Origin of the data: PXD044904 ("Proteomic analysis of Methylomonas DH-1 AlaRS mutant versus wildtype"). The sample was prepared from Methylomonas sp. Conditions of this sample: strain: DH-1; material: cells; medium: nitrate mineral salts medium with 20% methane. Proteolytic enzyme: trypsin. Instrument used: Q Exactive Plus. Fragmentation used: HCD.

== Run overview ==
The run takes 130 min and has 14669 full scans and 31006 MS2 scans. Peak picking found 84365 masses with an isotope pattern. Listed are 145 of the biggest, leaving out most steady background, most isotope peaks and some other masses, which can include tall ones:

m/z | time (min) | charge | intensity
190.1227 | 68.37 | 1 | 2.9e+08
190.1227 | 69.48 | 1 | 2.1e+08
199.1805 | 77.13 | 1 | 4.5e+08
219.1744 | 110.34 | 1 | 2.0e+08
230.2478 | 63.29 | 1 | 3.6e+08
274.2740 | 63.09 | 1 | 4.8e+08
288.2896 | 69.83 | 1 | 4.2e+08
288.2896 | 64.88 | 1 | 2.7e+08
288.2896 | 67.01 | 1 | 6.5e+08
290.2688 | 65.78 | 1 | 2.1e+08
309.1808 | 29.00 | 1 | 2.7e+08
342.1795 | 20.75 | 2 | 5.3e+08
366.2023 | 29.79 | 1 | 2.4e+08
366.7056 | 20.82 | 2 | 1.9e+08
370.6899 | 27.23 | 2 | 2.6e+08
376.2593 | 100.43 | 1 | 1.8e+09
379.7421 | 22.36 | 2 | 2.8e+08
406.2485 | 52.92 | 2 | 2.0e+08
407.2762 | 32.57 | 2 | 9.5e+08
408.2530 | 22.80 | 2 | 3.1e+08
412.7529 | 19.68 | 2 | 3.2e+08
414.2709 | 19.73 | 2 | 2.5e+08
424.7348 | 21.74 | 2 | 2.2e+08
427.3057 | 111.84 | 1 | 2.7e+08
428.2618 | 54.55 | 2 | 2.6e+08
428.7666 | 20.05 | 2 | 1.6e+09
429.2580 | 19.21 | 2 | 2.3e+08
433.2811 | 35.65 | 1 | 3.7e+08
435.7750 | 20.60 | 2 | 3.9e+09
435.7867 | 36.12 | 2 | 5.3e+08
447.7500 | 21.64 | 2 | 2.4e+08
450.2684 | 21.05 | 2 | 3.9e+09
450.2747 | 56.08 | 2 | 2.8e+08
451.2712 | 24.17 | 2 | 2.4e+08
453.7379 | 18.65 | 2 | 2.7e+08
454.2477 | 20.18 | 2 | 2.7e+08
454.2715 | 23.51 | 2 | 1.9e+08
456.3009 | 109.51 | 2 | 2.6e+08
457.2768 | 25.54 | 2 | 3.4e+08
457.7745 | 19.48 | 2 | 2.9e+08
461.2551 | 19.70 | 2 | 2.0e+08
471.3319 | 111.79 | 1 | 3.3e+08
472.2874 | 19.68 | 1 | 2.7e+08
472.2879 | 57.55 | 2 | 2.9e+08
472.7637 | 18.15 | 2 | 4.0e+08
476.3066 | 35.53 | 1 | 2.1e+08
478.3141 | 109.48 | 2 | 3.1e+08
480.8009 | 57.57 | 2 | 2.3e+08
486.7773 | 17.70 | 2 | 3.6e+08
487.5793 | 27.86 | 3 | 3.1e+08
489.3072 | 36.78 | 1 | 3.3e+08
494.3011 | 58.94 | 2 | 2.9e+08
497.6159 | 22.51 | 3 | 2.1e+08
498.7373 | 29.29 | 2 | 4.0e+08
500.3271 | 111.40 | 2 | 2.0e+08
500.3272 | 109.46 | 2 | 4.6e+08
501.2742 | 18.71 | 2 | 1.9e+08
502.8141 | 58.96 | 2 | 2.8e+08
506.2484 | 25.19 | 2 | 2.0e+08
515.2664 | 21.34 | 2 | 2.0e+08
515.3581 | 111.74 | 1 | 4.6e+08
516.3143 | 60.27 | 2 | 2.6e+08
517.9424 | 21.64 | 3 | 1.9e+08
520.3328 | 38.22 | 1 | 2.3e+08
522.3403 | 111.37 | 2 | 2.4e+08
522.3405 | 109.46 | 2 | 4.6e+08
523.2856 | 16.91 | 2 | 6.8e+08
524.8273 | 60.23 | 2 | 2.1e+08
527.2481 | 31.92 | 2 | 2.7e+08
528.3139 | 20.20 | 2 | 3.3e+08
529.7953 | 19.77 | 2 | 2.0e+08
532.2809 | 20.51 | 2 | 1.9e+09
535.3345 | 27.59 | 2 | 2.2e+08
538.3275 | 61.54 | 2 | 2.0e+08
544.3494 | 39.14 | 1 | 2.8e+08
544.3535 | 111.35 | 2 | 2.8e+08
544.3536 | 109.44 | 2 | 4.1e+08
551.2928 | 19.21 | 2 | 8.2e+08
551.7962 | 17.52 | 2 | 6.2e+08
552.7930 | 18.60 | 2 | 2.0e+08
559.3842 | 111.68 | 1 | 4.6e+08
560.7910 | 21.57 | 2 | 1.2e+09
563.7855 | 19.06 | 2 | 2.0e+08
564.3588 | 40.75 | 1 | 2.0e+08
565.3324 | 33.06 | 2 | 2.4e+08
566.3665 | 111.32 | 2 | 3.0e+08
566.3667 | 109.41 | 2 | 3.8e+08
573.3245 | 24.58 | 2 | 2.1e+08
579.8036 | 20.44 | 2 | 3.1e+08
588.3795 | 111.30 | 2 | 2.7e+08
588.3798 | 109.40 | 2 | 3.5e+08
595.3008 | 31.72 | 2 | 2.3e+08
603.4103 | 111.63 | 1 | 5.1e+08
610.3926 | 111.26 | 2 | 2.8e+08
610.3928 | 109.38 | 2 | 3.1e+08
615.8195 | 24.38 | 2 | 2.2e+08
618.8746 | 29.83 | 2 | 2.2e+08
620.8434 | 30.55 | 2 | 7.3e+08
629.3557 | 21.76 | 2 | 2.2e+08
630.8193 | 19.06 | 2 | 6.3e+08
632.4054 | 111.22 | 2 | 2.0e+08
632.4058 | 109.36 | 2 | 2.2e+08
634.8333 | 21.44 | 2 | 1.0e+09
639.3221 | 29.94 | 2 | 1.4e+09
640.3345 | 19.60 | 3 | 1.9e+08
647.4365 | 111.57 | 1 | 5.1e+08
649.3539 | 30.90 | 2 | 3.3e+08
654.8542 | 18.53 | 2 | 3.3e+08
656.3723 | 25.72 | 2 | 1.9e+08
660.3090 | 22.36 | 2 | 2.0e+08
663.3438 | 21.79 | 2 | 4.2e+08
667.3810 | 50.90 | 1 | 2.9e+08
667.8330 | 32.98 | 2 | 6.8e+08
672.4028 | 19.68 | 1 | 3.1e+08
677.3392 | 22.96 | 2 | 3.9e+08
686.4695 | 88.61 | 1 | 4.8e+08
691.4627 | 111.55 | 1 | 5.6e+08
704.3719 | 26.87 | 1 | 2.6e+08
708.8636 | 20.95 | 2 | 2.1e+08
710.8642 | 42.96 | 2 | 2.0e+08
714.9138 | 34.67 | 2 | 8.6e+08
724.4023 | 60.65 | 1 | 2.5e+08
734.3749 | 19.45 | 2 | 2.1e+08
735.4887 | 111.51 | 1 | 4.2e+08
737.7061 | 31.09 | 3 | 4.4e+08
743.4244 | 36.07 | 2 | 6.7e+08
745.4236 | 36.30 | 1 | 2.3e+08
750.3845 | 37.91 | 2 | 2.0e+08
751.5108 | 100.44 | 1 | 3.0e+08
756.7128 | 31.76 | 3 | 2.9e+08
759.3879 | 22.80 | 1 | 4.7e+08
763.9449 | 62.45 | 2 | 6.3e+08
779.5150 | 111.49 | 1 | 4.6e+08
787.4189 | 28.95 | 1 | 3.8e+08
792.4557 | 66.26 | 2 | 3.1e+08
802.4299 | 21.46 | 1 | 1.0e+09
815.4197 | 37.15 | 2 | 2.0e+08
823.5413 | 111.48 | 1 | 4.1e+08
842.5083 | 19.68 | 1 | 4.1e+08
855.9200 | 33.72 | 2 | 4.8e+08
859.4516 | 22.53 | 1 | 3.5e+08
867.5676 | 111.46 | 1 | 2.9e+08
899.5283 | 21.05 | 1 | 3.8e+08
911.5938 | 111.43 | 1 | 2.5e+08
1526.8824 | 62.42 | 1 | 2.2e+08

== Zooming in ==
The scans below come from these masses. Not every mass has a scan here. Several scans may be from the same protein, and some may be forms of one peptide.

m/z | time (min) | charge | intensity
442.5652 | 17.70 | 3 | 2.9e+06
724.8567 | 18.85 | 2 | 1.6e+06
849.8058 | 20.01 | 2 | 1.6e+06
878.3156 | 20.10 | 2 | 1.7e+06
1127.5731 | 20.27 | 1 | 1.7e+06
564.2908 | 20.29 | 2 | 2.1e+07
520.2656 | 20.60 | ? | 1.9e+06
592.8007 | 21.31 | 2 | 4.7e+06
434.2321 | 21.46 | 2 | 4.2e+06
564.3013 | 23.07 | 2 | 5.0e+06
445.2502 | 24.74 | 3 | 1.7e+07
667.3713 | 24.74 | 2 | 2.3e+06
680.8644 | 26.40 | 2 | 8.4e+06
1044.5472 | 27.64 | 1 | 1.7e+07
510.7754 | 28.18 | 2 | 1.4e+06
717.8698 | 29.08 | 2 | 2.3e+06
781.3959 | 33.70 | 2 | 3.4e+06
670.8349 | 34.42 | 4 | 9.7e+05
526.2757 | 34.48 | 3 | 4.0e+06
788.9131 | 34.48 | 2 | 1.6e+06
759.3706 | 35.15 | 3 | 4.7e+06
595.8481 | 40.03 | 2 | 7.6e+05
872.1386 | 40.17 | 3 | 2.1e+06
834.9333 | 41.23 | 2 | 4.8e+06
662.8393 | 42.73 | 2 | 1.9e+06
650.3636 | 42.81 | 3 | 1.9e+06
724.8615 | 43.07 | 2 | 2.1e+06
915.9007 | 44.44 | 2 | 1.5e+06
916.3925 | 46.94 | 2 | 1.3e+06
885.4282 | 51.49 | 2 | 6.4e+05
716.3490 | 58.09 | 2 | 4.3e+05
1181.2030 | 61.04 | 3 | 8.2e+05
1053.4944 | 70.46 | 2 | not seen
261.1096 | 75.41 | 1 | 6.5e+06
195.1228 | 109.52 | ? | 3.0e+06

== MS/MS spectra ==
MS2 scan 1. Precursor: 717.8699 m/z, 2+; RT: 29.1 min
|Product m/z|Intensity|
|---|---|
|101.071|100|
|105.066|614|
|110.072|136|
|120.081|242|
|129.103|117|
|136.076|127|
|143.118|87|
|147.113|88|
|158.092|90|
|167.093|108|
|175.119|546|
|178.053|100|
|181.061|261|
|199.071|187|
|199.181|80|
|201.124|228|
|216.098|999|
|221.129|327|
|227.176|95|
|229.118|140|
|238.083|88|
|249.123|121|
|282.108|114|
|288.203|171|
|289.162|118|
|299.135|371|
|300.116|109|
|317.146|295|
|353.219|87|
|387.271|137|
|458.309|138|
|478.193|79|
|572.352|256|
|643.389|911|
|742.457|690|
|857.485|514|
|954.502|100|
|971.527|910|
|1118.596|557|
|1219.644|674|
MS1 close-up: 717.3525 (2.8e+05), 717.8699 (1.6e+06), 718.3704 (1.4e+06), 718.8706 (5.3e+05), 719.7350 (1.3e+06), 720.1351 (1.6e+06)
Proposed peptide: SQTFNDVANAVIR
Assignment confidence: confident, 99%
Protein: ADP-L-glycero-D-manno-heptose-6-epimerase (hldD, A0ABY2CRV6, Methylomonas methanica)
Annotated peaks: 175.119: y1 +R | 288.203: y2 +I | 387.271: y3 +V | 458.309: y4 +A | 572.352: y5 +N | 643.389: y6 +A | 742.457: y7 +V | 857.485: y8 +D | 971.527: y9 +N | 1118.596: y10 +F | 1219.644: y11 +T | 216.098: b2 +SQ | 317.146: b3 +T | 158.092: y1-17 | 954.502: y9-17 | 199.071: b2-17 | 299.135: b3-18 | 300.116: b3-17 | 221.129: internal TF-28 | 249.123: internal TF | 478.193: internal TFND | 101.071: imm. Q | 120.081: imm. F

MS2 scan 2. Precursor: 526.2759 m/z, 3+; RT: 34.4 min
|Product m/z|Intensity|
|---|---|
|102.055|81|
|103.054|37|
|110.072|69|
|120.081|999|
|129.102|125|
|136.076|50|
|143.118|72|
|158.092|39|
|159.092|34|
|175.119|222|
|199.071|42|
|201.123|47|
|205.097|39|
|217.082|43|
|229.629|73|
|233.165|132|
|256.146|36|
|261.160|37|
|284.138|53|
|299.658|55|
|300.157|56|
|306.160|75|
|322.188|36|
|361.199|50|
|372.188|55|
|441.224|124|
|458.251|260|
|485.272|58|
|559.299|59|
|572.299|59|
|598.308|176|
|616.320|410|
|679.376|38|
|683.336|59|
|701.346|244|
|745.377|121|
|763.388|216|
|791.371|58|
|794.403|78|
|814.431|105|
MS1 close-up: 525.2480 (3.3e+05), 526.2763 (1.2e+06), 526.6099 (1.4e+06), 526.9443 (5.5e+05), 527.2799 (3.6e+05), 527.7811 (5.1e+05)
Proposed peptide: KQDISELFGTPWR
Assignment confidence: confident, 99%
Protein: Outer membrane protein assembly factor BamE domain-containing protein (A1356_00080, A0A291IPF2, Methylomonas koyamae)
Annotated peaks: 175.119: y1 +R | 361.199: y2 +W | 458.251: y3 +P | 229.629: y3^2+ | 559.299: y4 +T | 616.320: y5 +G | 763.388: y6 +F | 372.188: b3 +KQD | 485.272: b4 +I | 572.299: b5 +S | 701.346: b6 +E | 814.431: b7 +L | 158.092: y1-17 | 441.224: y3-17 | 598.308: y5-18 | 299.658: y5-18^2+ | 745.377: y6-18 | 120.081: b2-18^2+ | 683.336: b6-18 | 199.071: internal SE-18 | 201.123: internal IS | 205.097: internal FG | 217.082: internal SE | 233.165: internal LF-28 | 256.146: internal PW-28 | 261.160: internal LF | 284.138: internal PW | 102.055: imm. E | 159.092: imm. W

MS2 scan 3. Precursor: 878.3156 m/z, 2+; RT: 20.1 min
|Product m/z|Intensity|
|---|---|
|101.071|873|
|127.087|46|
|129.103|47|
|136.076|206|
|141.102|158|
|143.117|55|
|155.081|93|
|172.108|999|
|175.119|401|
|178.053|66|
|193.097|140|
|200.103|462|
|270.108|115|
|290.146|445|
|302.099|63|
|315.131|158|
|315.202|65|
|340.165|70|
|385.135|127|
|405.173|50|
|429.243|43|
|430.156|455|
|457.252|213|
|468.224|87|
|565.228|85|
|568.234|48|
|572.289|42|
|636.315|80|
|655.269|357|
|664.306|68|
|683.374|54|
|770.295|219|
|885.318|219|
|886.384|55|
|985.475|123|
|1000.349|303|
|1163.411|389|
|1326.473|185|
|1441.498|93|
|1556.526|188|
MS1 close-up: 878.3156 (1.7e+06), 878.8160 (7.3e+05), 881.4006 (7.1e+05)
Proposed peptide: [+57.0215]-AADDYYDDDSYDDR
Assignment confidence: likely, 70%
Alternative assignments: another sequence or form (unlikely, 30%)
Protein: Cell division protein ZipA (A1356_05050, A0A291IH71, Methylomonas koyamae), if the peptide is right
Annotated peaks: 175.119: y1 +R | 290.146: y2 +D | 405.173: y3 +D | 568.234: y4 +Y | 655.269: y5 +S | 770.295: y6 +D | 885.318: y7 +D | 1000.349: y8 +D | 1163.411: y9 +Y | 1326.473: y10 +Y | 1441.498: y11 +D | 1556.526: y12 +D | 200.103: b2 +[+57.0215]-AA | 315.131: b3 +D | 430.156: b4 +D | 101.071: a1 | 172.108: a2 | 302.099: internal ADD | 136.076: imm. Y

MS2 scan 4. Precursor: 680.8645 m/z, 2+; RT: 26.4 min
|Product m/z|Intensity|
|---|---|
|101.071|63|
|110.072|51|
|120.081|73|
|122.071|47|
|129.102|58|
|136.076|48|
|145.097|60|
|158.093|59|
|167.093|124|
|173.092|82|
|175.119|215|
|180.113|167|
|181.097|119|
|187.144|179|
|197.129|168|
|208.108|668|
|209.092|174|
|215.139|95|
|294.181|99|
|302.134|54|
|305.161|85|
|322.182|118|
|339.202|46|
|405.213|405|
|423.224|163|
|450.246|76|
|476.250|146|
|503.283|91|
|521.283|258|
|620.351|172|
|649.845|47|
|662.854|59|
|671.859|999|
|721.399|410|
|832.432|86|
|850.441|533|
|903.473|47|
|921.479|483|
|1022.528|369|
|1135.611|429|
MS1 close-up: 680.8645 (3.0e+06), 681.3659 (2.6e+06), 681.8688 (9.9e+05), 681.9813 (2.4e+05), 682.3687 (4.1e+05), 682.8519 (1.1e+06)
Proposed peptide: QPLTAETVAQFR
Assignment confidence: confident, 99%
Protein: Cell division protein ZipA (A1356_05050, A0A291IH71, Methylomonas koyamae)
Annotated peaks: 175.119: y1 +R | 450.246: y3 +QF | 521.283: y4 +A | 620.351: y5 +V | 721.399: y6 +T | 850.441: y7 +E | 921.479: y8 +A | 1022.528: y9 +T | 1135.611: y10 +L | 339.202: b3 +QPL | 158.093: y1-17 | 305.161: y2-17 | 832.432: y7-18 | 903.473: y8-18 | 208.108: b2-18 | 209.092: b2-17 | 423.224: b4-17 | 101.071: a1 | 671.859: p-18^2+ | 145.097: internal TA-28 | 173.092: internal TA | 187.144: internal LT-28 | 197.129: internal LT-18 | 215.139: internal LT | 302.134: internal TAE | 120.081: imm. F

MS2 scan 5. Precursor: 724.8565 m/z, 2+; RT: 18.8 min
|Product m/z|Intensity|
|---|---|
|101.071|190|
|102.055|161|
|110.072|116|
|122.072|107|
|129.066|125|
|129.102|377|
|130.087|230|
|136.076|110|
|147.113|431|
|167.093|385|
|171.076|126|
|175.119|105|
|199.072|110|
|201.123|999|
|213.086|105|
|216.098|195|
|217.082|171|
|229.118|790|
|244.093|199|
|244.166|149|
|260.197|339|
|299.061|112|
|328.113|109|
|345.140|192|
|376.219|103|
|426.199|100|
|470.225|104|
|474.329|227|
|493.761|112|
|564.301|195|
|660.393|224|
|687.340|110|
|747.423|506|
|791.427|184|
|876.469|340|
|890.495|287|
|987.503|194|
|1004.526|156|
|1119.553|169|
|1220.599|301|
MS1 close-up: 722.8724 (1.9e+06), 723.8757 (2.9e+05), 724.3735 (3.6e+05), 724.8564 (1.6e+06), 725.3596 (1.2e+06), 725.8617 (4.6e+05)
Proposed peptide: VETDQESGETIIK
Assignment confidence: confident, 99%
Protein: Elongation factor G (fusA, A0ABY2CGR5, Methylomonas methanica)
Annotated peaks: 147.113: y1 +K | 260.197: y2 +I | 474.329: y4 +TI | 660.393: y6 +GE | 747.423: y7 +S | 876.469: y8 +E | 1004.526: y9 +Q | 1119.553: y10 +D | 1220.599: y11 +T | 229.118: b2 +VE | 129.102: y1-18 | 130.087: y1-17 | 987.503: y9-17 | 493.761: y9-18^2+ | 201.123: a2 | 199.072: internal TD-18 | 217.082: internal TD | 244.093: internal DQ | 345.140: internal TDQ | 101.071: imm. Q | 102.055: imm. E
Further peaks fit a co-eluting peptide: TNGDAVVNISTTQK (2+, m/z 724.37): 216.098: b2 | 376.219: y3 | 564.301: y5 | 791.427: y7 | 890.495: y8

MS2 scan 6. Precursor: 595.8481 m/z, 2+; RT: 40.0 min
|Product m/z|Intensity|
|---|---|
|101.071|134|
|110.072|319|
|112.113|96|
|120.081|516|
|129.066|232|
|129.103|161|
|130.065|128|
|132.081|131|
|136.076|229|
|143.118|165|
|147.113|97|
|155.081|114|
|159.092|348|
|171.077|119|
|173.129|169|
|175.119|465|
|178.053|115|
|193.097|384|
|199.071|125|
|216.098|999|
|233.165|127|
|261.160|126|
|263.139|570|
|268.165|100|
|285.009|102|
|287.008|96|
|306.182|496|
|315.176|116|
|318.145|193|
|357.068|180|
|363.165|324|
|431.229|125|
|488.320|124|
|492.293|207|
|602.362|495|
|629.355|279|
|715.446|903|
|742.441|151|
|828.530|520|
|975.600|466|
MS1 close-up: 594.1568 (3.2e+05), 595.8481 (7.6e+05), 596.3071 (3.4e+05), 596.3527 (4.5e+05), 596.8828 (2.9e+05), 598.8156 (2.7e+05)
Proposed peptide: TNFLINSLLR
Assignment confidence: confident, 99%
Protein: Penicillin-binding protein 1A (A1356_13130, A0AA91DC62, Methylomonas koyamae)
Annotated peaks: 175.119: y1 +R | 488.320: y4 +SLL | 602.362: y5 +N | 715.446: y6 +I | 828.530: y7 +L | 975.600: y8 +F | 216.098: b2 +TN | 363.165: b3 +F | 199.071: b2-17 | 233.165: internal FL-28 | 261.160: internal FL | 120.081: imm. F

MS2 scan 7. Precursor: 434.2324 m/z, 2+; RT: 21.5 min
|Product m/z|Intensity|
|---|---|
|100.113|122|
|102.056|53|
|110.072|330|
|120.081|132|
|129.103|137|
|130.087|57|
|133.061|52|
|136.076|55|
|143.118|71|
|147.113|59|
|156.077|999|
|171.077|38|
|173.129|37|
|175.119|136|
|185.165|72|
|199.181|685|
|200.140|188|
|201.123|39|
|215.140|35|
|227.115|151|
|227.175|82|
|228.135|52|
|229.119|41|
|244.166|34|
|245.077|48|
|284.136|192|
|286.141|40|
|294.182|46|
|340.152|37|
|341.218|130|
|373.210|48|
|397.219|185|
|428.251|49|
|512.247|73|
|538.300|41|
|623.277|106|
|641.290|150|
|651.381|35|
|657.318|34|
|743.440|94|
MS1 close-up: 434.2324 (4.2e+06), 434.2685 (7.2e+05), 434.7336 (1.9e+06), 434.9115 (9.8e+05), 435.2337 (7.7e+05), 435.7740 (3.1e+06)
Proposed peptide: TDLSLYR
Assignment confidence: likely, 70%
Alternative assignments: another sequence or form (unlikely, 30%)
Protein: Elongation factor G (fusA, A0ABY2CGR5, Methylomonas methanica), if the peptide is right
Annotated peaks: 175.119: y1 +R | 538.300: y4 +SLY | 651.381: y5 +L | 136.076: imm. Y

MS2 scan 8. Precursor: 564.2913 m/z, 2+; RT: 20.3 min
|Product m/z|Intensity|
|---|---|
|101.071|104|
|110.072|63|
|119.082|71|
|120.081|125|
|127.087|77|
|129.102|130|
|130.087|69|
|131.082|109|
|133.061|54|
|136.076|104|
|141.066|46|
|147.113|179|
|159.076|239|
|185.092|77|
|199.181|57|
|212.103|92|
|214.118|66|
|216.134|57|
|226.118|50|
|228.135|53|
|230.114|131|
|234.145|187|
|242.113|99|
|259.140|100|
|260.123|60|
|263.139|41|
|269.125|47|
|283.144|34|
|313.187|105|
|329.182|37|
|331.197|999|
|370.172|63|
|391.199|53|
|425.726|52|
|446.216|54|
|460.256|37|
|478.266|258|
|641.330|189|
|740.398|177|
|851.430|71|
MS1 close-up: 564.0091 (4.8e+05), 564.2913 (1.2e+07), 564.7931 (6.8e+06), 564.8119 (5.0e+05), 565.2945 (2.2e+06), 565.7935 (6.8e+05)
Proposed peptide: TGTQVYFPSK
Assignment confidence: confident, 99%
Protein: Uncharacterized protein (A1332_00525, A0A177MUT2, Methylomonas methanica)
Annotated peaks: 147.113: y1 +K | 234.145: y2 +S | 331.197: y3 +P | 478.266: y4 +F | 641.330: y5 +Y | 740.398: y6 +V | 159.076: b2 +TG | 260.123: b3 +T | 129.102: y1-18 | 130.087: y1-17 | 216.134: y2-18 | 313.187: y3-18 | 460.256: y4-18 | 851.430: y7-17 | 425.726: y7-18^2+ | 141.066: b2-18 | 242.113: b3-18 | 370.172: b4-18 | 131.082: a2 | 185.092: internal PS | 212.103: internal TQ-18 | 228.135: internal QV | 230.114: internal TQ | 263.139: internal VY | 329.182: internal TQV | 391.199: internal QVY | 101.071: imm. Q | 120.081: imm. F | 136.076: imm. Y

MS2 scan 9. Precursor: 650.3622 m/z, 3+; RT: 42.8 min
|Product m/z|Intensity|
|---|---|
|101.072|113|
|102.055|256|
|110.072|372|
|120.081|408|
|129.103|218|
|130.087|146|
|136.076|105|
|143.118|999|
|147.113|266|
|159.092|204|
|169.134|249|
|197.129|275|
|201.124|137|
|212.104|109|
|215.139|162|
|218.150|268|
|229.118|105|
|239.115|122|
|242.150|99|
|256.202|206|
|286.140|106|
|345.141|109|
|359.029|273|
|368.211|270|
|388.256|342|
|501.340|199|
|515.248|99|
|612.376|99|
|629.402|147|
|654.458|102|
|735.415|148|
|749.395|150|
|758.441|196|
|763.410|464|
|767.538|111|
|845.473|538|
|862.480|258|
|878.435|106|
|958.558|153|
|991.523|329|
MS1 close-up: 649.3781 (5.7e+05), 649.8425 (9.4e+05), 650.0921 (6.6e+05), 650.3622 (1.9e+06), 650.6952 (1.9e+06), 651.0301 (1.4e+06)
Proposed peptide: IGIHNDLVELSEQLGIAK
Assignment confidence: confident, 99%
Protein: ProQ/FinO domain-containing protein (A1356_10215, A0AA91I5N3, Methylomonas koyamae)
Annotated peaks: 147.113: y1 +K | 218.150: y2 +A | 388.256: y4 +GI | 501.340: y5 +L | 629.402: y6 +Q | 758.441: y7 +E | 845.473: y8 +S | 958.558: y9 +L | 763.410: b7 | 862.480: b8 +V | 991.523: b9 +E | 129.103: y1-18 | 130.087: y1-17 | 201.124: y2-17 | 612.376: y6-17 | 143.118: a2 | 256.202: a3 | 735.415: a7 | 229.118: internal DL | 242.150: internal QL | 345.141: internal SEQ | 101.072: imm. Q | 102.055: imm. E | 110.072: imm. H

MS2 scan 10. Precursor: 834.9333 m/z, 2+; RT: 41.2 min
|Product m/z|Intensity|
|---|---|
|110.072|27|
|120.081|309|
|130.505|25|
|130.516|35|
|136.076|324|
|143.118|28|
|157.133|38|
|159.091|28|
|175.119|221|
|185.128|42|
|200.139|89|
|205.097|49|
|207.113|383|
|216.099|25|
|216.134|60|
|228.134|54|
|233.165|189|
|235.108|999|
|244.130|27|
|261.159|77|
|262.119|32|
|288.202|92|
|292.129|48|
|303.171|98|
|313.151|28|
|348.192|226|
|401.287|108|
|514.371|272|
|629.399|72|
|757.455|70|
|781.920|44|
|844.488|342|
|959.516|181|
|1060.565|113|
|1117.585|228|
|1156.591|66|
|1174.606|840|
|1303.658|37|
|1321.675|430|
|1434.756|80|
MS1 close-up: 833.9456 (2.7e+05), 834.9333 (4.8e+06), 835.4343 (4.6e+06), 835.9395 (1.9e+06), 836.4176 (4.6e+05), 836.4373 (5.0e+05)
Proposed peptide: YALFGGTDSQDLLIR
Assignment confidence: confident, 99%
Protein: Outer membrane protein assembly factor BamE domain-containing protein (A1356_00080, A0A291IPF2, Methylomonas koyamae)
Annotated peaks: 175.119: y1 +R | 288.202: y2 +I | 401.287: y3 +L | 514.371: y4 +L | 629.399: y5 +D | 757.455: y6 +Q | 844.488: y7 +S | 959.516: y8 +D | 1060.565: y9 +T | 1117.585: y10 +G | 1174.606: y11 +G | 1321.675: y12 +F | 1434.756: y13 +L | 235.108: b2 +YA | 348.192: b3 +L | 1156.591: y11-18 | 1303.658: y12-18 | 207.113: a2 | 157.133: internal AL-28 | 185.128: internal AL | 205.097: internal FG | 216.099: internal SQ | 233.165: internal LF-28 | 261.159: internal LF | 262.119: internal FGG | 120.081: imm. F | 136.076: imm. Y

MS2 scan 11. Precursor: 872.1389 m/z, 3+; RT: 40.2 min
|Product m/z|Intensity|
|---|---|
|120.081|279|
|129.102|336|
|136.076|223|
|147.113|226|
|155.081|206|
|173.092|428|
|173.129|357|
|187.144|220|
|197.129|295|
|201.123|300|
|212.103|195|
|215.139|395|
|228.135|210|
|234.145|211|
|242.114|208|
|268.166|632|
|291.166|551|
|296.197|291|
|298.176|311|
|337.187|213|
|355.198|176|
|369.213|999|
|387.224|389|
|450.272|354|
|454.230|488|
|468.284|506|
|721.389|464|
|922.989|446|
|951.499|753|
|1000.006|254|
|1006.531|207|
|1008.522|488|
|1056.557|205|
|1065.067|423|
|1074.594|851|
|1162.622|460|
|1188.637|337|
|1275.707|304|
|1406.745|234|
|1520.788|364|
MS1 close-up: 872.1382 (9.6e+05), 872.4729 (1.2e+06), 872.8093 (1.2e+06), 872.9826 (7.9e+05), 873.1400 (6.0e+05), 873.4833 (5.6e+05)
Proposed peptide: ATLTVLNGPNLNMLGVREPGLYGSK
Assignment confidence: confident, 99%
Protein: 3-dehydroquinate dehydratase (aroQ, A0A177NMI9, Methylomonas koyamae)
Annotated peaks: 147.113: y1 +K | 234.145: y2 +S | 291.166: y3 +G | 454.230: y4 +Y | 721.389: y7 +PGL | 1006.531: y9 +RE | 1162.622: y11 +GV | 1275.707: y12 +L | 1406.745: y13 +M | 1520.788: y14 +N | 922.989: y17^2+ +PNL | 951.499: y18^2+ +G | 1008.522: y19^2+ +N | 1065.067: y20^2+ +L | 173.092: b2 +AT | 387.224: b4 +LT | 129.102: y1-18 | 1000.006: y19-17^2+ | 1056.557: y20-17^2+ | 155.081: b2-18 | 268.166: b3-18 | 369.213: b4-18 | 468.284: b5-18 | 173.129: internal TV-28 | 187.144: internal TL-28 | 197.129: internal TL-18 | 201.123: internal TV | 212.103: internal PN | 215.139: internal TL | 228.135: internal LN | 136.076: imm. Y

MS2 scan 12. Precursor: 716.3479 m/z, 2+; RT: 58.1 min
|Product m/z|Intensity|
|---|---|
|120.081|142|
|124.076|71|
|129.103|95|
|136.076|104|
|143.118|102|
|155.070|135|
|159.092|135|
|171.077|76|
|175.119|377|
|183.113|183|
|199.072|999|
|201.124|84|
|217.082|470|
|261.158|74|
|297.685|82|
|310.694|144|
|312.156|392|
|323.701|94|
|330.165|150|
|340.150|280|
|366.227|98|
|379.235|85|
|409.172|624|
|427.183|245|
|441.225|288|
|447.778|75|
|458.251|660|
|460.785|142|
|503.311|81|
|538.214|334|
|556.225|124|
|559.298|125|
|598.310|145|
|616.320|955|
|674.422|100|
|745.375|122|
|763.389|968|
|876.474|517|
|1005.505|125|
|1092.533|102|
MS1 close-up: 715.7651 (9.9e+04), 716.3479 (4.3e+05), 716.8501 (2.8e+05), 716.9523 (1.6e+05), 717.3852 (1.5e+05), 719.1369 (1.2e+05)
Compared with scan 2, this peptide measures about 145.12 Da lighter. The peaks in common include that scan's y1, y3, y4, y5 and y6. Moved by the same mass: scan 2's b4 to 340.150 (b3 here), b5 to 427.183 (b4 here), b6 to 556.225 (b5 here).
Proposed peptide: [-17.0265]-QDISELFGTPWR
Assignment confidence: confident, 99%
Protein: Outer membrane protein assembly factor BamE domain-containing protein (A1356_00080, A0A291IPF2, Methylomonas koyamae)
Annotated peaks: 175.119: y1 +R | 458.251: y3 +PW | 559.298: y4 +T | 616.320: y5 +G | 763.389: y6 +F | 876.474: y7 +L | 340.150: b3 +[-17.0265]-QDI | 427.183: b4 +S | 556.225: b5 +E | 441.225: y3-17 | 598.310: y5-18 | 745.375: y6-18 | 409.172: b4-18 | 538.214: b5-18 | 199.072: a2 | 312.156: a3 | 183.113: internal IS-18 | 201.124: internal IS | 217.082: internal SE | 261.158: internal LF | 330.165: internal ISE | 120.081: imm. F | 159.092: imm. W

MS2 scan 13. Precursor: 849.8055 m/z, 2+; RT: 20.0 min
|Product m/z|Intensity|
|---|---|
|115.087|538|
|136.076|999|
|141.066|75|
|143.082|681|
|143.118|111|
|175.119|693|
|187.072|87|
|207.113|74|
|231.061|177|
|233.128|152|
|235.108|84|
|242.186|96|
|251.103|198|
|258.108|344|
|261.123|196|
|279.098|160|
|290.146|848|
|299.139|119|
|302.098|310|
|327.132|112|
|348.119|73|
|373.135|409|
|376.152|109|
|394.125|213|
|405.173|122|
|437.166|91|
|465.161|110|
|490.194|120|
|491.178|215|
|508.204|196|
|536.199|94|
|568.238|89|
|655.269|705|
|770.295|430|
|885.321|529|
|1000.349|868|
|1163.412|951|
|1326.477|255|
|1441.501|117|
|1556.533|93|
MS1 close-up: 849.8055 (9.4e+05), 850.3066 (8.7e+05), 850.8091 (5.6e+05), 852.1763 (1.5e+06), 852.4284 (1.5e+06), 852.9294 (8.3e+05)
Proposed peptide: AADDYYDDDSYDDR
Assignment confidence: confident, 99%
Protein: Cell division protein ZipA (A1356_05050, A0A291IH71, Methylomonas koyamae)
Annotated peaks: 175.119: y1 +R | 290.146: y2 +D | 405.173: y3 +D | 568.238: y4 +Y | 655.269: y5 +S | 770.295: y6 +D | 885.321: y7 +D | 1000.349: y8 +D | 1163.412: y9 +Y | 1326.477: y10 +Y | 1441.501: y11 +D | 1556.533: y12 +D | 143.082: b2 +AA | 258.108: b3 +D | 373.135: b4 +D | 536.199: b5 +Y | 115.087: a2 | 508.204: a5 | 187.072: internal AD | 231.061: internal DD | 251.103: internal SY | 279.098: internal DY | 299.139: internal YY-28 | 302.098: internal ADD | 327.132: internal YY | 394.125: internal DDY | 465.161: internal ADDY | 136.076: imm. Y

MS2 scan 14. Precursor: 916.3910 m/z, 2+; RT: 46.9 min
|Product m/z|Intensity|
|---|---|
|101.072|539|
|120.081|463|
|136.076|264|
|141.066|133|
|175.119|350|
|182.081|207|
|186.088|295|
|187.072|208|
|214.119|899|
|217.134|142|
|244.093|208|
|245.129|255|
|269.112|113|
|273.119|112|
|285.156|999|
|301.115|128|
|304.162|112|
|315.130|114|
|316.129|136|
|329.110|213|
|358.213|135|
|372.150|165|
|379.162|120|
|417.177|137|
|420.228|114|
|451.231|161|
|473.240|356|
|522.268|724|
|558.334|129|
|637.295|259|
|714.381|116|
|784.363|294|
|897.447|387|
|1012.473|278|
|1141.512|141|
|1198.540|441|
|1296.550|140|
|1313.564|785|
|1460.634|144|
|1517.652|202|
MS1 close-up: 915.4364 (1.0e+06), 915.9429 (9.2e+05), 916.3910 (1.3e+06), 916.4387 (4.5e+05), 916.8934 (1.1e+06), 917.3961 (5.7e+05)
Proposed peptide: ADQGFN[+0.9840]GEDLFDAFER
Assignment confidence: confident, 99%
Protein: Cell division protein ZipA (A1356_05050, A0A291IH71, Methylomonas koyamae)
Annotated peaks: 175.119: y1 +R | 304.162: y2 +E | 451.231: y3 +F | 522.268: y4 +A | 637.295: y5 +D | 784.363: y6 +F | 897.447: y7 +L | 1012.473: y8 +D | 1141.512: y9 +E | 1198.540: y10 +G | 1313.564: y11 +N[+0.9840] | 1460.634: y12 +F | 1517.652: y13 +G | 187.072: b2 +AD | 315.130: b3 +Q | 372.150: b4 +G | 1296.550: y11-17 | 186.088: internal QG | 244.093: internal DQ | 301.115: internal DQG | 101.072: imm. Q | 120.081: imm. F

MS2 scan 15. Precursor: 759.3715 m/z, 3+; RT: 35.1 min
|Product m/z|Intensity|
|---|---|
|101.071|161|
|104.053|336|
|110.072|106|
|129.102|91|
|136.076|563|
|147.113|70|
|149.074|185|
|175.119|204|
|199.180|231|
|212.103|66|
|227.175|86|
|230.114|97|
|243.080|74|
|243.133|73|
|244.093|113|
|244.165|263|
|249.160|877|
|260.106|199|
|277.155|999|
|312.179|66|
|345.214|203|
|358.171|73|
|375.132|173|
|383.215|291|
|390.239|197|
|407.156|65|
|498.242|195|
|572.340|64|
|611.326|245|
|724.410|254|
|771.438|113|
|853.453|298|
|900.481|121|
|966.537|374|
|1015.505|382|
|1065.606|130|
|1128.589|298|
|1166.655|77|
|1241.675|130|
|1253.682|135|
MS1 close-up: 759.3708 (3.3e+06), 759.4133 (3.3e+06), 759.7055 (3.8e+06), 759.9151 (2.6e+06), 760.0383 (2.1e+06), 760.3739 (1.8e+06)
Proposed peptide: MQDYQTQQSTVLEILDAHR
Assignment confidence: confident, 99%
Protein: NADH-quinone oxidoreductase subunit E (A1507_10650, A0A177NL21, Methylomonas koyamae)
Annotated peaks: 175.119: y1 +R | 312.179: y2 +H | 383.215: y3 +A | 498.242: y4 +D | 611.326: y5 +L | 724.410: y6 +I | 853.453: y7 +E | 966.537: y8 +L | 1065.606: y9 +V | 1166.655: y10 +T | 1253.682: y11 +S | 260.106: b2 +MQ | 375.132: b3 +D | 243.080: b2-17 | 199.180: internal IL-28 | 212.103: internal QT-18 | 227.175: internal IL | 230.114: internal QT | 243.133: internal LE | 244.093: internal QD | 358.171: internal QTQ | 407.156: internal QDY | 101.071: imm. Q | 104.053: imm. M | 110.072: imm. H | 136.076: imm. Y

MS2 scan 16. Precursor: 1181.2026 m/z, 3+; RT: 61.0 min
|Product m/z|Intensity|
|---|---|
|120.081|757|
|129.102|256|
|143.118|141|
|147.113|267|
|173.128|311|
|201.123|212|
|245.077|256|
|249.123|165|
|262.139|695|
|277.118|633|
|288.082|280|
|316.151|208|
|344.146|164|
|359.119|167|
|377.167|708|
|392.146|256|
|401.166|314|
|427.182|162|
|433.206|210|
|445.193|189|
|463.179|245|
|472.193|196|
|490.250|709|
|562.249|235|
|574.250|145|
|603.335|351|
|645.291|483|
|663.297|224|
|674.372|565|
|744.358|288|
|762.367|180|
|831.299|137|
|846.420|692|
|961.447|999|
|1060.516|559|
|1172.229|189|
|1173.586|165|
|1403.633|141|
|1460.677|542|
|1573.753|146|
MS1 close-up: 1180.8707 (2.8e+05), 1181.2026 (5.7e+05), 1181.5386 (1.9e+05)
Proposed peptide: TVDEFAVEDDEDGIGVFEIGDDLVDGDALLDDK at M+1
Assignment confidence: confident, 99%
Protein: Cell division protein ZipA (A1356_05050, A0A291IH71, Methylomonas koyamae)
Annotated peaks: 147.113: y1 +K | 262.139: y2 +D | 377.167: y3 +D | 490.250: y4 +L | 603.335: y5 +L | 674.372: y6 +A | 846.420: y8 +GD | 961.447: y9 +D | 1060.516: y10 +V | 1460.677: y14 | 1573.753: y15 +I | 201.123: b2 +TV | 316.151: b3 +D | 445.193: b4 +E | 663.297: b6 +FA | 762.367: b7 +V | 129.102: y1-18 | 427.182: b4-18 | 574.250: b5-18 | 645.291: b6-18 | 744.358: b7-18 | 173.128: a2 | 245.077: internal DE | 249.123: internal EF-28 | 277.118: internal EF | 288.082: internal GDD | 344.146: internal VDE | 359.119: internal DGDA | 392.146: internal DEF | 401.166: internal IGDD | 433.206: internal GVFE | 463.179: internal DEFA | 120.081: imm. F

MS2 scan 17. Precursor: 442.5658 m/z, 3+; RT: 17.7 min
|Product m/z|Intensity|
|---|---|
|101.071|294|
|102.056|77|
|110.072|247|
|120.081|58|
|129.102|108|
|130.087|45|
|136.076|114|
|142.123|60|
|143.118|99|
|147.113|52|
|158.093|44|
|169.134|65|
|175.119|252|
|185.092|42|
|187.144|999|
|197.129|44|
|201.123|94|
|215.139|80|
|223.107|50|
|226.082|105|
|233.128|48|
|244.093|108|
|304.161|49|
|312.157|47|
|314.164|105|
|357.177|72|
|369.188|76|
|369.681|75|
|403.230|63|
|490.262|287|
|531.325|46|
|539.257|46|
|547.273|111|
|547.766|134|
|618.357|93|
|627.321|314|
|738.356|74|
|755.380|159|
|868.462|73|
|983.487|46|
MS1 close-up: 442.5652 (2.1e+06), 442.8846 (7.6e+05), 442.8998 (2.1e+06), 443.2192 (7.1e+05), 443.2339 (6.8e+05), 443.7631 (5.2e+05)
Proposed peptide: TLQDIQHSVER
Assignment confidence: confident, 99%
Protein: 3-dehydroquinate dehydratase (aroQ, A0A177NMI9, Methylomonas koyamae)
Annotated peaks: 175.119: y1 +R | 304.161: y2 +E | 403.230: y3 +V | 490.262: y4 +S | 627.321: y5 +H | 314.164: y5^2+ | 755.380: y6 +Q | 868.462: y7 +I | 983.487: y8 +D | 215.139: b2 +TL | 158.093: y1-17 | 738.356: y6-17 | 369.188: y6-18^2+ | 369.681: y6-17^2+ | 547.273: y9-18^2+ | 547.766: y9-17^2+ | 197.129: b2-18 | 187.144: a2 | 244.093: internal QD | 357.177: internal LQD | 101.071: imm. Q | 102.056: imm. E | 110.072: imm. H

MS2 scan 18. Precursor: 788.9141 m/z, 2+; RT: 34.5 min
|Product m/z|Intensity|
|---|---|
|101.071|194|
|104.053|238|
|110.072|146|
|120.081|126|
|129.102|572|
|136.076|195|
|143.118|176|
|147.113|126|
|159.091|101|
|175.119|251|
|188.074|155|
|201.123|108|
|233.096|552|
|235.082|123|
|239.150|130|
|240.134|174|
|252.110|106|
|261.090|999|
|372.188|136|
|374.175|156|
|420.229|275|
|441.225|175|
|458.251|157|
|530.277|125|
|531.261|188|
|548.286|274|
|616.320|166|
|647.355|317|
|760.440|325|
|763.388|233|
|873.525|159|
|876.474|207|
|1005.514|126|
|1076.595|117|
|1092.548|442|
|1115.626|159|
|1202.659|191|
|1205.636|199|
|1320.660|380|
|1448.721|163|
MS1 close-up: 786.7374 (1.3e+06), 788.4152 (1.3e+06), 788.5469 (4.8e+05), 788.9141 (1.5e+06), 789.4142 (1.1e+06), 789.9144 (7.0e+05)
Same neutral mass as scan 2, at another charge and at about the same time. Shared peaks include that scan's b3, y1, y3, y5 and y6.
Proposed peptide: KQDISELFGTPWR
Assignment confidence: probable, 90%
Protein: Outer membrane protein assembly factor BamE domain-containing protein (A1356_00080, A0A291IPF2, Methylomonas koyamae)
Annotated peaks: 175.119: y1 +R | 458.251: y3 +PW | 616.320: y5 +GT | 763.388: y6 +F | 876.474: y7 +L | 1005.514: y8 +E | 1092.548: y9 +S | 1205.636: y10 +I | 1320.660: y11 +D | 1448.721: y12 +Q | 372.188: b3 +KQD | 441.225: y3-17 | 239.150: b2-18 | 240.134: b2-17 | 101.071: imm. Q | 120.081: imm. F | 159.091: imm. W

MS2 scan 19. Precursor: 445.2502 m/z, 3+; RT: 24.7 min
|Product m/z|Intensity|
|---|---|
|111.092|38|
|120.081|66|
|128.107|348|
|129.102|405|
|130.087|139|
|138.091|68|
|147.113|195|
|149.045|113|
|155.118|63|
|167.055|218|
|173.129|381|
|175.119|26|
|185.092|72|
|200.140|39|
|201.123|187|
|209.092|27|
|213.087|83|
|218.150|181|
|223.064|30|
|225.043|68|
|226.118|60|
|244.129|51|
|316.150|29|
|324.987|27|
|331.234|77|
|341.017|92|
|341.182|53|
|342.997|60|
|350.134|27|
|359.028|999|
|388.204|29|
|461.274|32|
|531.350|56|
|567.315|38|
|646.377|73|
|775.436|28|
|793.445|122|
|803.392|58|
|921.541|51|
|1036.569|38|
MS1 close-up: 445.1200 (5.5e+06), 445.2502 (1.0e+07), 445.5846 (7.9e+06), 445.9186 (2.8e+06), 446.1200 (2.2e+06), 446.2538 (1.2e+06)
Proposed peptide: VTPDKFDSLLAK
Assignment confidence: confident, 99%
Protein: NADH-quinone oxidoreductase subunit E (A1507_10650, A0A177NL21, Methylomonas koyamae)
Annotated peaks: 147.113: y1 +K | 218.150: y2 +A | 331.234: y3 +L | 531.350: y5 +SL | 646.377: y6 +D | 793.445: y7 +F | 921.541: y8 +K | 461.274: y8^2+ | 1036.569: y9 +D | 567.315: y10^2+ +P | 201.123: b2 +VT | 803.392: b7 | 129.102: y1-18 | 130.087: y1-17 | 200.140: y2-18 | 775.436: y7-18 | 173.129: a2 | 316.150: internal DSL | 341.182: internal PDK | 350.134: internal FDS | 120.081: imm. F

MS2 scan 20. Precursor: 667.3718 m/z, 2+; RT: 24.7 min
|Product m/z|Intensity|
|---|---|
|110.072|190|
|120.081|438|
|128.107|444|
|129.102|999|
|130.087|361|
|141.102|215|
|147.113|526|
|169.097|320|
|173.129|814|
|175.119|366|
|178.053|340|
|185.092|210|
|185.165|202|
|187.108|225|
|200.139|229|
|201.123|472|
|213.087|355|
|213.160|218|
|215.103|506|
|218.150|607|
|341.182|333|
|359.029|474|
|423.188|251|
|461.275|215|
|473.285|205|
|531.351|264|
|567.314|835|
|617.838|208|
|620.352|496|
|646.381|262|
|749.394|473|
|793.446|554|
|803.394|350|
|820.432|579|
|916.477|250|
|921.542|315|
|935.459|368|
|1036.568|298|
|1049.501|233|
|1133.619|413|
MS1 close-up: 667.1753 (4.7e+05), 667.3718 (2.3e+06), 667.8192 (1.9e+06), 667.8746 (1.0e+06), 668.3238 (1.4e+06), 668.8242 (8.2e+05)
The same neutral mass as scan 19, in a different charge state and at about the same time. Recurring here: scan 19's y2, y5, y6, y7, y8, y8^2+, y9 and y10^2+.
Proposed peptide: VTPDKFDSLLAK
Assignment confidence: confident, 99%
Protein: NADH-quinone oxidoreductase subunit E (A1507_10650, A0A177NL21, Methylomonas koyamae)
Annotated peaks: 147.113: y1 +K | 218.150: y2 +A | 531.351: y5 +SLL | 646.381: y6 +D | 793.446: y7 +F | 921.542: y8 +K | 461.275: y8^2+ | 1036.568: y9 +D | 1133.619: y10 +P | 567.314: y10^2+ | 617.838: y11^2+ +T | 201.123: b2 +VT | 803.394: b7 | 129.102: y1-18 | 130.087: y1-17 | 200.139: y2-18 | 173.129: a2 | 185.092: internal PD-28 | 213.087: internal PD | 341.182: internal PDK | 120.081: imm. F

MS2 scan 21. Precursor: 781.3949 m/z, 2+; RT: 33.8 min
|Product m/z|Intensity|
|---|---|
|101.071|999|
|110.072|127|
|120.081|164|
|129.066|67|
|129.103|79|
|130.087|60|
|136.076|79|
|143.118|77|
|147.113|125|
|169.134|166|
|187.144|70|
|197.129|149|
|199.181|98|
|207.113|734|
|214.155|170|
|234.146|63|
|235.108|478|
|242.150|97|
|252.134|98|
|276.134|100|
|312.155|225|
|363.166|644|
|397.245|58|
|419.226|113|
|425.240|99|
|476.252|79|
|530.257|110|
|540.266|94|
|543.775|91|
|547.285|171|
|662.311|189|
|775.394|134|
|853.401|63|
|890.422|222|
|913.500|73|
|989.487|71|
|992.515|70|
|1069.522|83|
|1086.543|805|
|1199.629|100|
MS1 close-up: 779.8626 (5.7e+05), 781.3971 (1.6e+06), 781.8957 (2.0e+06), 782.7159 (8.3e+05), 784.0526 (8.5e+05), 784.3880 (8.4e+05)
Proposed peptide: not identified

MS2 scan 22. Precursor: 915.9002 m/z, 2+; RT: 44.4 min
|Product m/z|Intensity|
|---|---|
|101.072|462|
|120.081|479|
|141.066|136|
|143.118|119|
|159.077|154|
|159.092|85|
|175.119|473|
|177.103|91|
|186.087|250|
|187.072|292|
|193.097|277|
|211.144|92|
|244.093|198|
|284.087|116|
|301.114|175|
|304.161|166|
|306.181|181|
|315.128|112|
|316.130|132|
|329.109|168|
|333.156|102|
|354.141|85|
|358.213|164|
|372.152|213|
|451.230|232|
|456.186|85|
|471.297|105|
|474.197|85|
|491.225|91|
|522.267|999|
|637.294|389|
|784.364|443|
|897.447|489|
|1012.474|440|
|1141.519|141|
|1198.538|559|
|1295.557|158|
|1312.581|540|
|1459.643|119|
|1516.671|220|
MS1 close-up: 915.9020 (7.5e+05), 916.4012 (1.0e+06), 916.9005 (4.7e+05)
Compared with scan 14, this peptide measures about 0.98 Da lighter. Shared peaks include that scan's y3, y4, y5, y6, y7, y8, y9 and y10. Moved by the same mass: that scan's y11 to 1312.581, y12 to 1459.643, y13 to 1516.671.
Proposed peptide: ADQGFNGEDLFDAFER
Assignment confidence: confident, 99%
Protein: Cell division protein ZipA (A1356_05050, A0A291IH71, Methylomonas koyamae)
Annotated peaks: 175.119: y1 +R | 304.161: y2 +E | 451.230: y3 +F | 522.267: y4 +A | 637.294: y5 +D | 784.364: y6 +F | 897.447: y7 +L | 1012.474: y8 +D | 1141.519: y9 +E | 1198.538: y10 +G | 1312.581: y11 +N | 1459.643: y12 +F | 1516.671: y13 +G | 187.072: b2 +AD | 315.128: b3 +Q | 372.152: b4 +G | 1295.557: y11-17 | 354.141: b4-18 | 159.077: a2 | 186.087: internal QG | 244.093: internal DQ | 301.114: internal DQG | 333.156: internal QGF | 101.072: imm. Q | 120.081: imm. F

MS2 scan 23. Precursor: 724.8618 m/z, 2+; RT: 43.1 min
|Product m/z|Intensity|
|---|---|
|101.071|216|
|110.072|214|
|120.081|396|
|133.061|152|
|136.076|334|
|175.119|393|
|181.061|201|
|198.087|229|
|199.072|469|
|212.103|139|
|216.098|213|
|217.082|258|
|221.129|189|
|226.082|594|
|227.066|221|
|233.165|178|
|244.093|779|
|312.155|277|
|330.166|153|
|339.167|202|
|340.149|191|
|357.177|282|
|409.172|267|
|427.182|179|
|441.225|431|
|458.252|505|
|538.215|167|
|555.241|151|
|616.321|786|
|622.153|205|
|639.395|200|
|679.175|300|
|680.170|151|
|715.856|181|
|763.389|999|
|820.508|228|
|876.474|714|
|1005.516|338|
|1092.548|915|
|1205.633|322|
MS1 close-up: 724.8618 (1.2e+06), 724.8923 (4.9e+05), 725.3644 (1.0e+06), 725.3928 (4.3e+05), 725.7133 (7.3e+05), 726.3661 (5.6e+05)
Compared with scan 12, the neutral mass is about 17.03 Da heavier. The peaks in common include that scan's y1, y3, y5, y6 and y7. Moved by the same mass: that scan's b3 to 357.177.
Proposed peptide: QDISELFGTPWR
Assignment confidence: confident, 99%
Protein: Outer membrane protein assembly factor BamE domain-containing protein (A1356_00080, A0A291IPF2, Methylomonas koyamae)
Annotated peaks: 175.119: y1 +R | 458.252: y3 +PW | 616.321: y5 +GT | 763.389: y6 +F | 876.474: y7 +L | 1005.516: y8 +E | 1092.548: y9 +S | 1205.633: y10 +I | 244.093: b2 +QD | 357.177: b3 +I | 441.225: y3-17 | 226.082: b2-18 | 227.066: b2-17 | 339.167: b3-18 | 340.149: b3-17 | 427.182: b4-17 | 555.241: b5-18 | 101.071: a1 | 216.098: a2 | 715.856: p-18^2+ | 199.072: internal SE-18 | 217.082: internal SE | 312.155: internal ISE-18 | 330.166: internal ISE | 120.081: imm. F

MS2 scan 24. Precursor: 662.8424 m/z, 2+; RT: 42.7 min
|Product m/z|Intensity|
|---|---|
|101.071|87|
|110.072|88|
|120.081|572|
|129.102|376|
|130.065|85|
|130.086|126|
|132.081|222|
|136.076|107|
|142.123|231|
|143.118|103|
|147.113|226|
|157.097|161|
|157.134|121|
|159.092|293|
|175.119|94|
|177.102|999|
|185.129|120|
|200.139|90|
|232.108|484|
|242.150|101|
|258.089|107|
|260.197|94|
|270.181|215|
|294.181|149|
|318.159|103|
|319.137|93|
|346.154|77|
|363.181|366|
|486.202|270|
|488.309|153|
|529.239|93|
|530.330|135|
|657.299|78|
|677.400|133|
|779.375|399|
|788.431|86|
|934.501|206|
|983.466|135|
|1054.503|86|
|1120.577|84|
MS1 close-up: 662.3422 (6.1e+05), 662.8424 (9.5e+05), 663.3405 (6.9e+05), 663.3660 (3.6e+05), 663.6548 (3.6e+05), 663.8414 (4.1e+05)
Proposed peptide: GVLAGFPC[+57.0215]LDFK at M+1
Assignment confidence: confident, 99%
Protein: Elongation factor G (fusA, A0ABY2CGR5, Methylomonas methanica)
Annotated peaks: 147.113: y1 +K | 294.181: y2 +F | 779.375: y6 | 983.466: y8 +GF | 1054.503: y9 +A | 157.097: b2 +GV | 270.181: b3 +L | 130.086: y1-17 | 129.102: a2 | 242.150: internal LAG | 486.202: internal PC[+57.0215]LD | 120.081: imm. F

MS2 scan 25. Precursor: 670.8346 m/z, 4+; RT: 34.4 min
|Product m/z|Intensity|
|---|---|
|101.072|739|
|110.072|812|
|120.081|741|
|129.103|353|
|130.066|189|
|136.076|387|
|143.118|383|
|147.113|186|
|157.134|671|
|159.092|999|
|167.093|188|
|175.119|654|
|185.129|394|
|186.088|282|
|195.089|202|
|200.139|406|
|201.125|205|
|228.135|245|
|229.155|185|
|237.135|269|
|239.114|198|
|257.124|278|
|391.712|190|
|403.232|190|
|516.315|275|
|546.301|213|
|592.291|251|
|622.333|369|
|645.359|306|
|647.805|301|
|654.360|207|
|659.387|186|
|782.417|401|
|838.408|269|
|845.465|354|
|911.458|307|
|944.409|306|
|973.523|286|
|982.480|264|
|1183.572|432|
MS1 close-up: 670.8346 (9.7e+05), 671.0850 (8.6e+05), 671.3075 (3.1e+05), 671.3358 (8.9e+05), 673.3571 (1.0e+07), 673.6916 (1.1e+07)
Proposed peptide: LAQSLGHTLDFWQSNAEHEIVER
Assignment confidence: probable, 90%
Protein: 3-dehydroquinate dehydratase (aroQ, A0A177NMI9, Methylomonas koyamae)
Annotated peaks: 175.119: y1 +R | 403.232: y3 +VE | 516.315: y4 +I | 645.359: y5 +E | 782.417: y6 +H | 391.712: y6^2+ | 911.458: y7 +E | 1183.572: y10 +SNA | 592.291: y10^2+ | 185.129: b2 +LA | 647.805: y11-17^2+ | 157.134: a2 | 167.093: internal GH-28 | 186.088: internal NA | 195.089: internal GH | 201.125: internal SL | 239.114: internal HT | 101.072: imm. Q | 110.072: imm. H | 120.081: imm. F | 159.092: imm. W

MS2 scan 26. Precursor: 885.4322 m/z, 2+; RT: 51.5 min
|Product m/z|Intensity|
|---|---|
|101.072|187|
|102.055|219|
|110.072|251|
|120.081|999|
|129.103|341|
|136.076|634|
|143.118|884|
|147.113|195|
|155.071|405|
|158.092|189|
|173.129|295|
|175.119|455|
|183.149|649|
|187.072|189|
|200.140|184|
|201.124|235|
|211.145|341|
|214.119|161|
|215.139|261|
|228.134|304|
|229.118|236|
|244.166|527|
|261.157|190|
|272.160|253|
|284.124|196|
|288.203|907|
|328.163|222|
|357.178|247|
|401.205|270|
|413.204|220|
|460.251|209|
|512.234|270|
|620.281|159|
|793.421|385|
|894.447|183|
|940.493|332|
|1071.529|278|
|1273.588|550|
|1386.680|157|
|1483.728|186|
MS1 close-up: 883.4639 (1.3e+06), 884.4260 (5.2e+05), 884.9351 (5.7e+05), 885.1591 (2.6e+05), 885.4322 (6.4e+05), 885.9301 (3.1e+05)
Proposed peptide: ADVPLSDMFGYIGDLR at M+1
Assignment confidence: confident, 99%
Protein: Elongation factor G (fusA, A0ABY2CGR5, Methylomonas methanica)
Annotated peaks: 175.119: y1 +R | 288.203: y2 +L | 460.251: y4 +GD | 793.421: y7 +GYI | 940.493: y8 +F | 1071.529: y9 +M | 1273.588: y11 +SD | 1386.680: y12 +L | 1483.728: y13 +P | 187.072: b2 +AD | 158.092: y1-17 | 173.129: internal LS-28 | 183.149: internal PL-28 | 201.124: internal LS | 211.145: internal PL | 229.118: internal DL | 413.204: internal PLSD | 120.081: imm. F | 136.076: imm. Y

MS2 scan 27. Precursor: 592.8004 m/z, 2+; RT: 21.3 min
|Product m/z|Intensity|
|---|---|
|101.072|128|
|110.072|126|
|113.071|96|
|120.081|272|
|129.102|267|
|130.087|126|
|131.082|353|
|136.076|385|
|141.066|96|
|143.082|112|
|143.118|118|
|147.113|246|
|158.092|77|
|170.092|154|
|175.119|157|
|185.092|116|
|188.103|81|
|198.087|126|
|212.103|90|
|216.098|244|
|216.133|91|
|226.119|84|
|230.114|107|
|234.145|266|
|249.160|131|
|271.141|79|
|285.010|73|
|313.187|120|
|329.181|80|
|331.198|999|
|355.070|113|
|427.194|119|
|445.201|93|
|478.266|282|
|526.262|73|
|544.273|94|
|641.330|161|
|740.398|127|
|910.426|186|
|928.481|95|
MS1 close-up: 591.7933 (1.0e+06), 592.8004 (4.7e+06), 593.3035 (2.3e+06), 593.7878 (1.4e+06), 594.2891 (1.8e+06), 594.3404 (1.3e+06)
Against scan 8, this peptide measures about 57.02 Da heavier. The peaks in common include scan 8's y1, y2, y3, y4, y5 and y6. Moved by the same mass: that scan's b2 to 216.098.
Proposed peptide: [+57.0215]-TGTQVYFPSK
Assignment confidence: likely, 75%
Alternative assignments: another sequence or form (unlikely, 25%)
Protein: Uncharacterized protein (A1332_00525, A0A177MUT2, Methylomonas methanica), if the peptide is right
Annotated peaks: 147.113: y1 +K | 234.145: y2 +S | 331.198: y3 +P | 478.266: y4 +F | 641.330: y5 +Y | 740.398: y6 +V | 216.098: b2 +[+57.0215]-TG | 445.201: b4 +TQ | 544.273: b5 +V | 129.102: y1-18 | 130.087: y1-17 | 216.133: y2-18 | 313.187: y3-18 | 198.087: b2-18 | 427.194: b4-18 | 526.262: b5-18 | 131.082: a1 | 188.103: a2 | 185.092: internal PS | 212.103: internal TQ-18 | 230.114: internal TQ | 329.181: internal TQV | 101.072: imm. Q | 120.081: imm. F | 136.076: imm. Y

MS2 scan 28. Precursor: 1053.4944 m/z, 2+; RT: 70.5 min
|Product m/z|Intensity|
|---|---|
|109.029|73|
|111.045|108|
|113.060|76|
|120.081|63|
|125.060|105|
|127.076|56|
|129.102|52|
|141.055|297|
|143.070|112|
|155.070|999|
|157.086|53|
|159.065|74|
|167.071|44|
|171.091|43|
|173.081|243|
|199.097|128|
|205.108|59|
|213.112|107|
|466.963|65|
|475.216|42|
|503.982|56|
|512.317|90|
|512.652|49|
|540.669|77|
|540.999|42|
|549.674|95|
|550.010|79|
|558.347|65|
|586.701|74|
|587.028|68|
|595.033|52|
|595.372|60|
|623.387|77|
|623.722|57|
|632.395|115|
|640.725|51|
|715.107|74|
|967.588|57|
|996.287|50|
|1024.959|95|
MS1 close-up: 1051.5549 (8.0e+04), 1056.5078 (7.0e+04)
Proposed peptide: unidentified

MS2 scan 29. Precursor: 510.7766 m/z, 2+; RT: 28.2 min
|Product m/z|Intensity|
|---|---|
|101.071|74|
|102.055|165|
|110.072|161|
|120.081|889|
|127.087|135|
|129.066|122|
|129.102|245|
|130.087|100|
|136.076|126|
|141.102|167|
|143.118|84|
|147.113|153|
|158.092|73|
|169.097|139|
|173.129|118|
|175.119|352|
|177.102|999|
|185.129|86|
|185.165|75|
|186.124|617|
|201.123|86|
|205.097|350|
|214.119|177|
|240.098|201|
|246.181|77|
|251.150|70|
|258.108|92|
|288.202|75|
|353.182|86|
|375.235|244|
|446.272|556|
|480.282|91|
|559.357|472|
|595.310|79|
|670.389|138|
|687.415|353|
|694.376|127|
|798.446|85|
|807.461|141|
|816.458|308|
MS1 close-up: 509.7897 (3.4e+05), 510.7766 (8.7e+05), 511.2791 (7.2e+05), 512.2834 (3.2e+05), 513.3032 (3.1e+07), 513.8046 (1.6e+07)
Proposed peptide: GFEQLASLR
Assignment confidence: confident, 99%
Protein: ProQ/FinO domain-containing protein (A1356_10215, A0AA91I5N3, Methylomonas koyamae)
Annotated peaks: 175.119: y1 +R | 288.202: y2 +L | 375.235: y3 +S | 446.272: y4 +A | 559.357: y5 +L | 687.415: y6 +Q | 816.458: y7 +E | 205.097: b2 +GF | 158.092: y1-17 | 670.389: y6-17 | 798.446: y7-18 | 177.102: a2 | 173.129: internal SL-28 | 185.129: internal LA | 201.123: internal SL | 240.098: internal EQ-18 | 258.108: internal EQ | 101.071: imm. Q | 102.055: imm. E | 120.081: imm. F

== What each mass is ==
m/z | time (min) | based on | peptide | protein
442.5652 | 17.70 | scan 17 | TLQDIQHSVER | aroQ
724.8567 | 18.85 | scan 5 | VETDQESGETIIK | fusA
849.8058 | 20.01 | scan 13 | AADDYYDDDSYDDR | Cell division protein ZipA (A0A291IH71)
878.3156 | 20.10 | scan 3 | [+57.0215]-AADDYYDDDSYDDR (uncertain) | Cell division protein ZipA (A0A291IH71), if the peptide is right
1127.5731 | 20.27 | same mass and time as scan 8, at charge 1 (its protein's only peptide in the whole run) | TGTQVYFPSK | Uncharacterized protein (A0A177MUT2) (rests on one peptide)
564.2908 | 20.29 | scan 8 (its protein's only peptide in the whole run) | TGTQVYFPSK | Uncharacterized protein (A0A177MUT2) (rests on one peptide)
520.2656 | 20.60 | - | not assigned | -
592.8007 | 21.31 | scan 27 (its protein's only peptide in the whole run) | [+57.0215]-TGTQVYFPSK (uncertain) | Uncharacterized protein (A0A177MUT2), if the peptide is right (rests on one peptide)
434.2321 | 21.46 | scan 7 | TDLSLYR (uncertain) | fusA, if the peptide is right
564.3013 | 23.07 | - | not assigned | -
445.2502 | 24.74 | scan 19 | VTPDKFDSLLAK | NADH-quinone oxidoreductase subunit E (A0A177NL21)
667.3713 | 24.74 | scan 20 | VTPDKFDSLLAK | NADH-quinone oxidoreductase subunit E (A0A177NL21)
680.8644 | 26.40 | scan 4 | QPLTAETVAQFR | Cell division protein ZipA (A0A291IH71)
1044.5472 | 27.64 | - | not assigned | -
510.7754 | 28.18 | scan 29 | GFEQLASLR | ProQ/FinO domain-containing protein (A0AA91I5N3)
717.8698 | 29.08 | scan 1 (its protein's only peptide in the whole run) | SQTFNDVANAVIR | hldD (rests on one peptide)
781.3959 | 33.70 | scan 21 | not assigned | -
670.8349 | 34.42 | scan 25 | LAQSLGHTLDFWQSNAEHEIVER | aroQ
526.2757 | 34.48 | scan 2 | KQDISELFGTPWR | Outer membrane protein assembly factor BamE domain-containing protein (A0A291IPF2)
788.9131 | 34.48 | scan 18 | KQDISELFGTPWR | Outer membrane protein assembly factor BamE domain-containing protein (A0A291IPF2)
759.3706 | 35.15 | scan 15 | MQDYQTQQSTVLEILDAHR | NADH-quinone oxidoreductase subunit E (A0A177NL21)
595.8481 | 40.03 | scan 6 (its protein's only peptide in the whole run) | TNFLINSLLR | Penicillin-binding protein 1A (A0AA91DC62) (rests on one peptide)
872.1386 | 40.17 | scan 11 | ATLTVLNGPNLNMLGVREPGLYGSK | aroQ
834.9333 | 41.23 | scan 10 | YALFGGTDSQDLLIR | Outer membrane protein assembly factor BamE domain-containing protein (A0A291IPF2)
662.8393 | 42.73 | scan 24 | GVLAGFPC[+57.0215]LDFK at M+1 | fusA
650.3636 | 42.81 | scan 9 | IGIHNDLVELSEQLGIAK | ProQ/FinO domain-containing protein (A0AA91I5N3)
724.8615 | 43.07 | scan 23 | QDISELFGTPWR | Outer membrane protein assembly factor BamE domain-containing protein (A0A291IPF2)
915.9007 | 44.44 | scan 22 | ADQGFNGEDLFDAFER | Cell division protein ZipA (A0A291IH71)
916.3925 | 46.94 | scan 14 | ADQGFN[+0.9840]GEDLFDAFER | Cell division protein ZipA (A0A291IH71)
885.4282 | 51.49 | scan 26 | ADVPLSDMFGYIGDLR at M+1 | fusA
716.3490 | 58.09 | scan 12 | [-17.0265]-QDISELFGTPWR | Outer membrane protein assembly factor BamE domain-containing protein (A0A291IPF2)
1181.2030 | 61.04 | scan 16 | TVDEFAVEDDEDGIGVFEIGDDLVDGDALLDDK at M+1 | Cell division protein ZipA (A0A291IH71)
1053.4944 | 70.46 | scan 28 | not assigned | -
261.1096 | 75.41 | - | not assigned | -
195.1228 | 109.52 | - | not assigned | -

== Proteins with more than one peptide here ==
- Scans 2, 10, 12, 18 and 23: 3 peptides of Outer membrane protein assembly factor BamE domain-containing protein (A1356_00080, A0A291IPF2, Methylomonas koyamae). These scans cover residues 54-66 and 83-97 of its 114 residues.
- Scans 4, 13, 14, 16 and 22: 4 peptides of Cell division protein ZipA (A1356_05050, A0A291IH71, Methylomonas koyamae). These scans cover residues 35-81, 125-140 and 226-237 of its 243 residues. Scan 3 may belong here too.
- Scans 5, 24 and 26: 3 peptides of Elongation factor G (fusA, A0ABY2CGR5, Methylomonas methanica). These scans cover residues 443-455, 556-567 and 648-663 of its 701 residues. Scan 7 may belong here too.
- Scans 9 and 29: 2 peptides of ProQ/FinO domain-containing protein (A1356_10215, A0AA91I5N3, Methylomonas koyamae). These scans cover residues 2-10 and 68-85 of its 157 residues.
- Scans 11, 17 and 25: 3 peptides of 3-dehydroquinate dehydratase (aroQ, A0A177NMI9, Methylomonas koyamae). These scans cover residues 2-60 of its 153 residues.
- Scans 15, 19 and 20: 2 peptides of NADH-quinone oxidoreductase subunit E (A1507_10650, A0A177NL21, Methylomonas koyamae). These scans cover residues 1-19 and 142-153 of its 157 residues.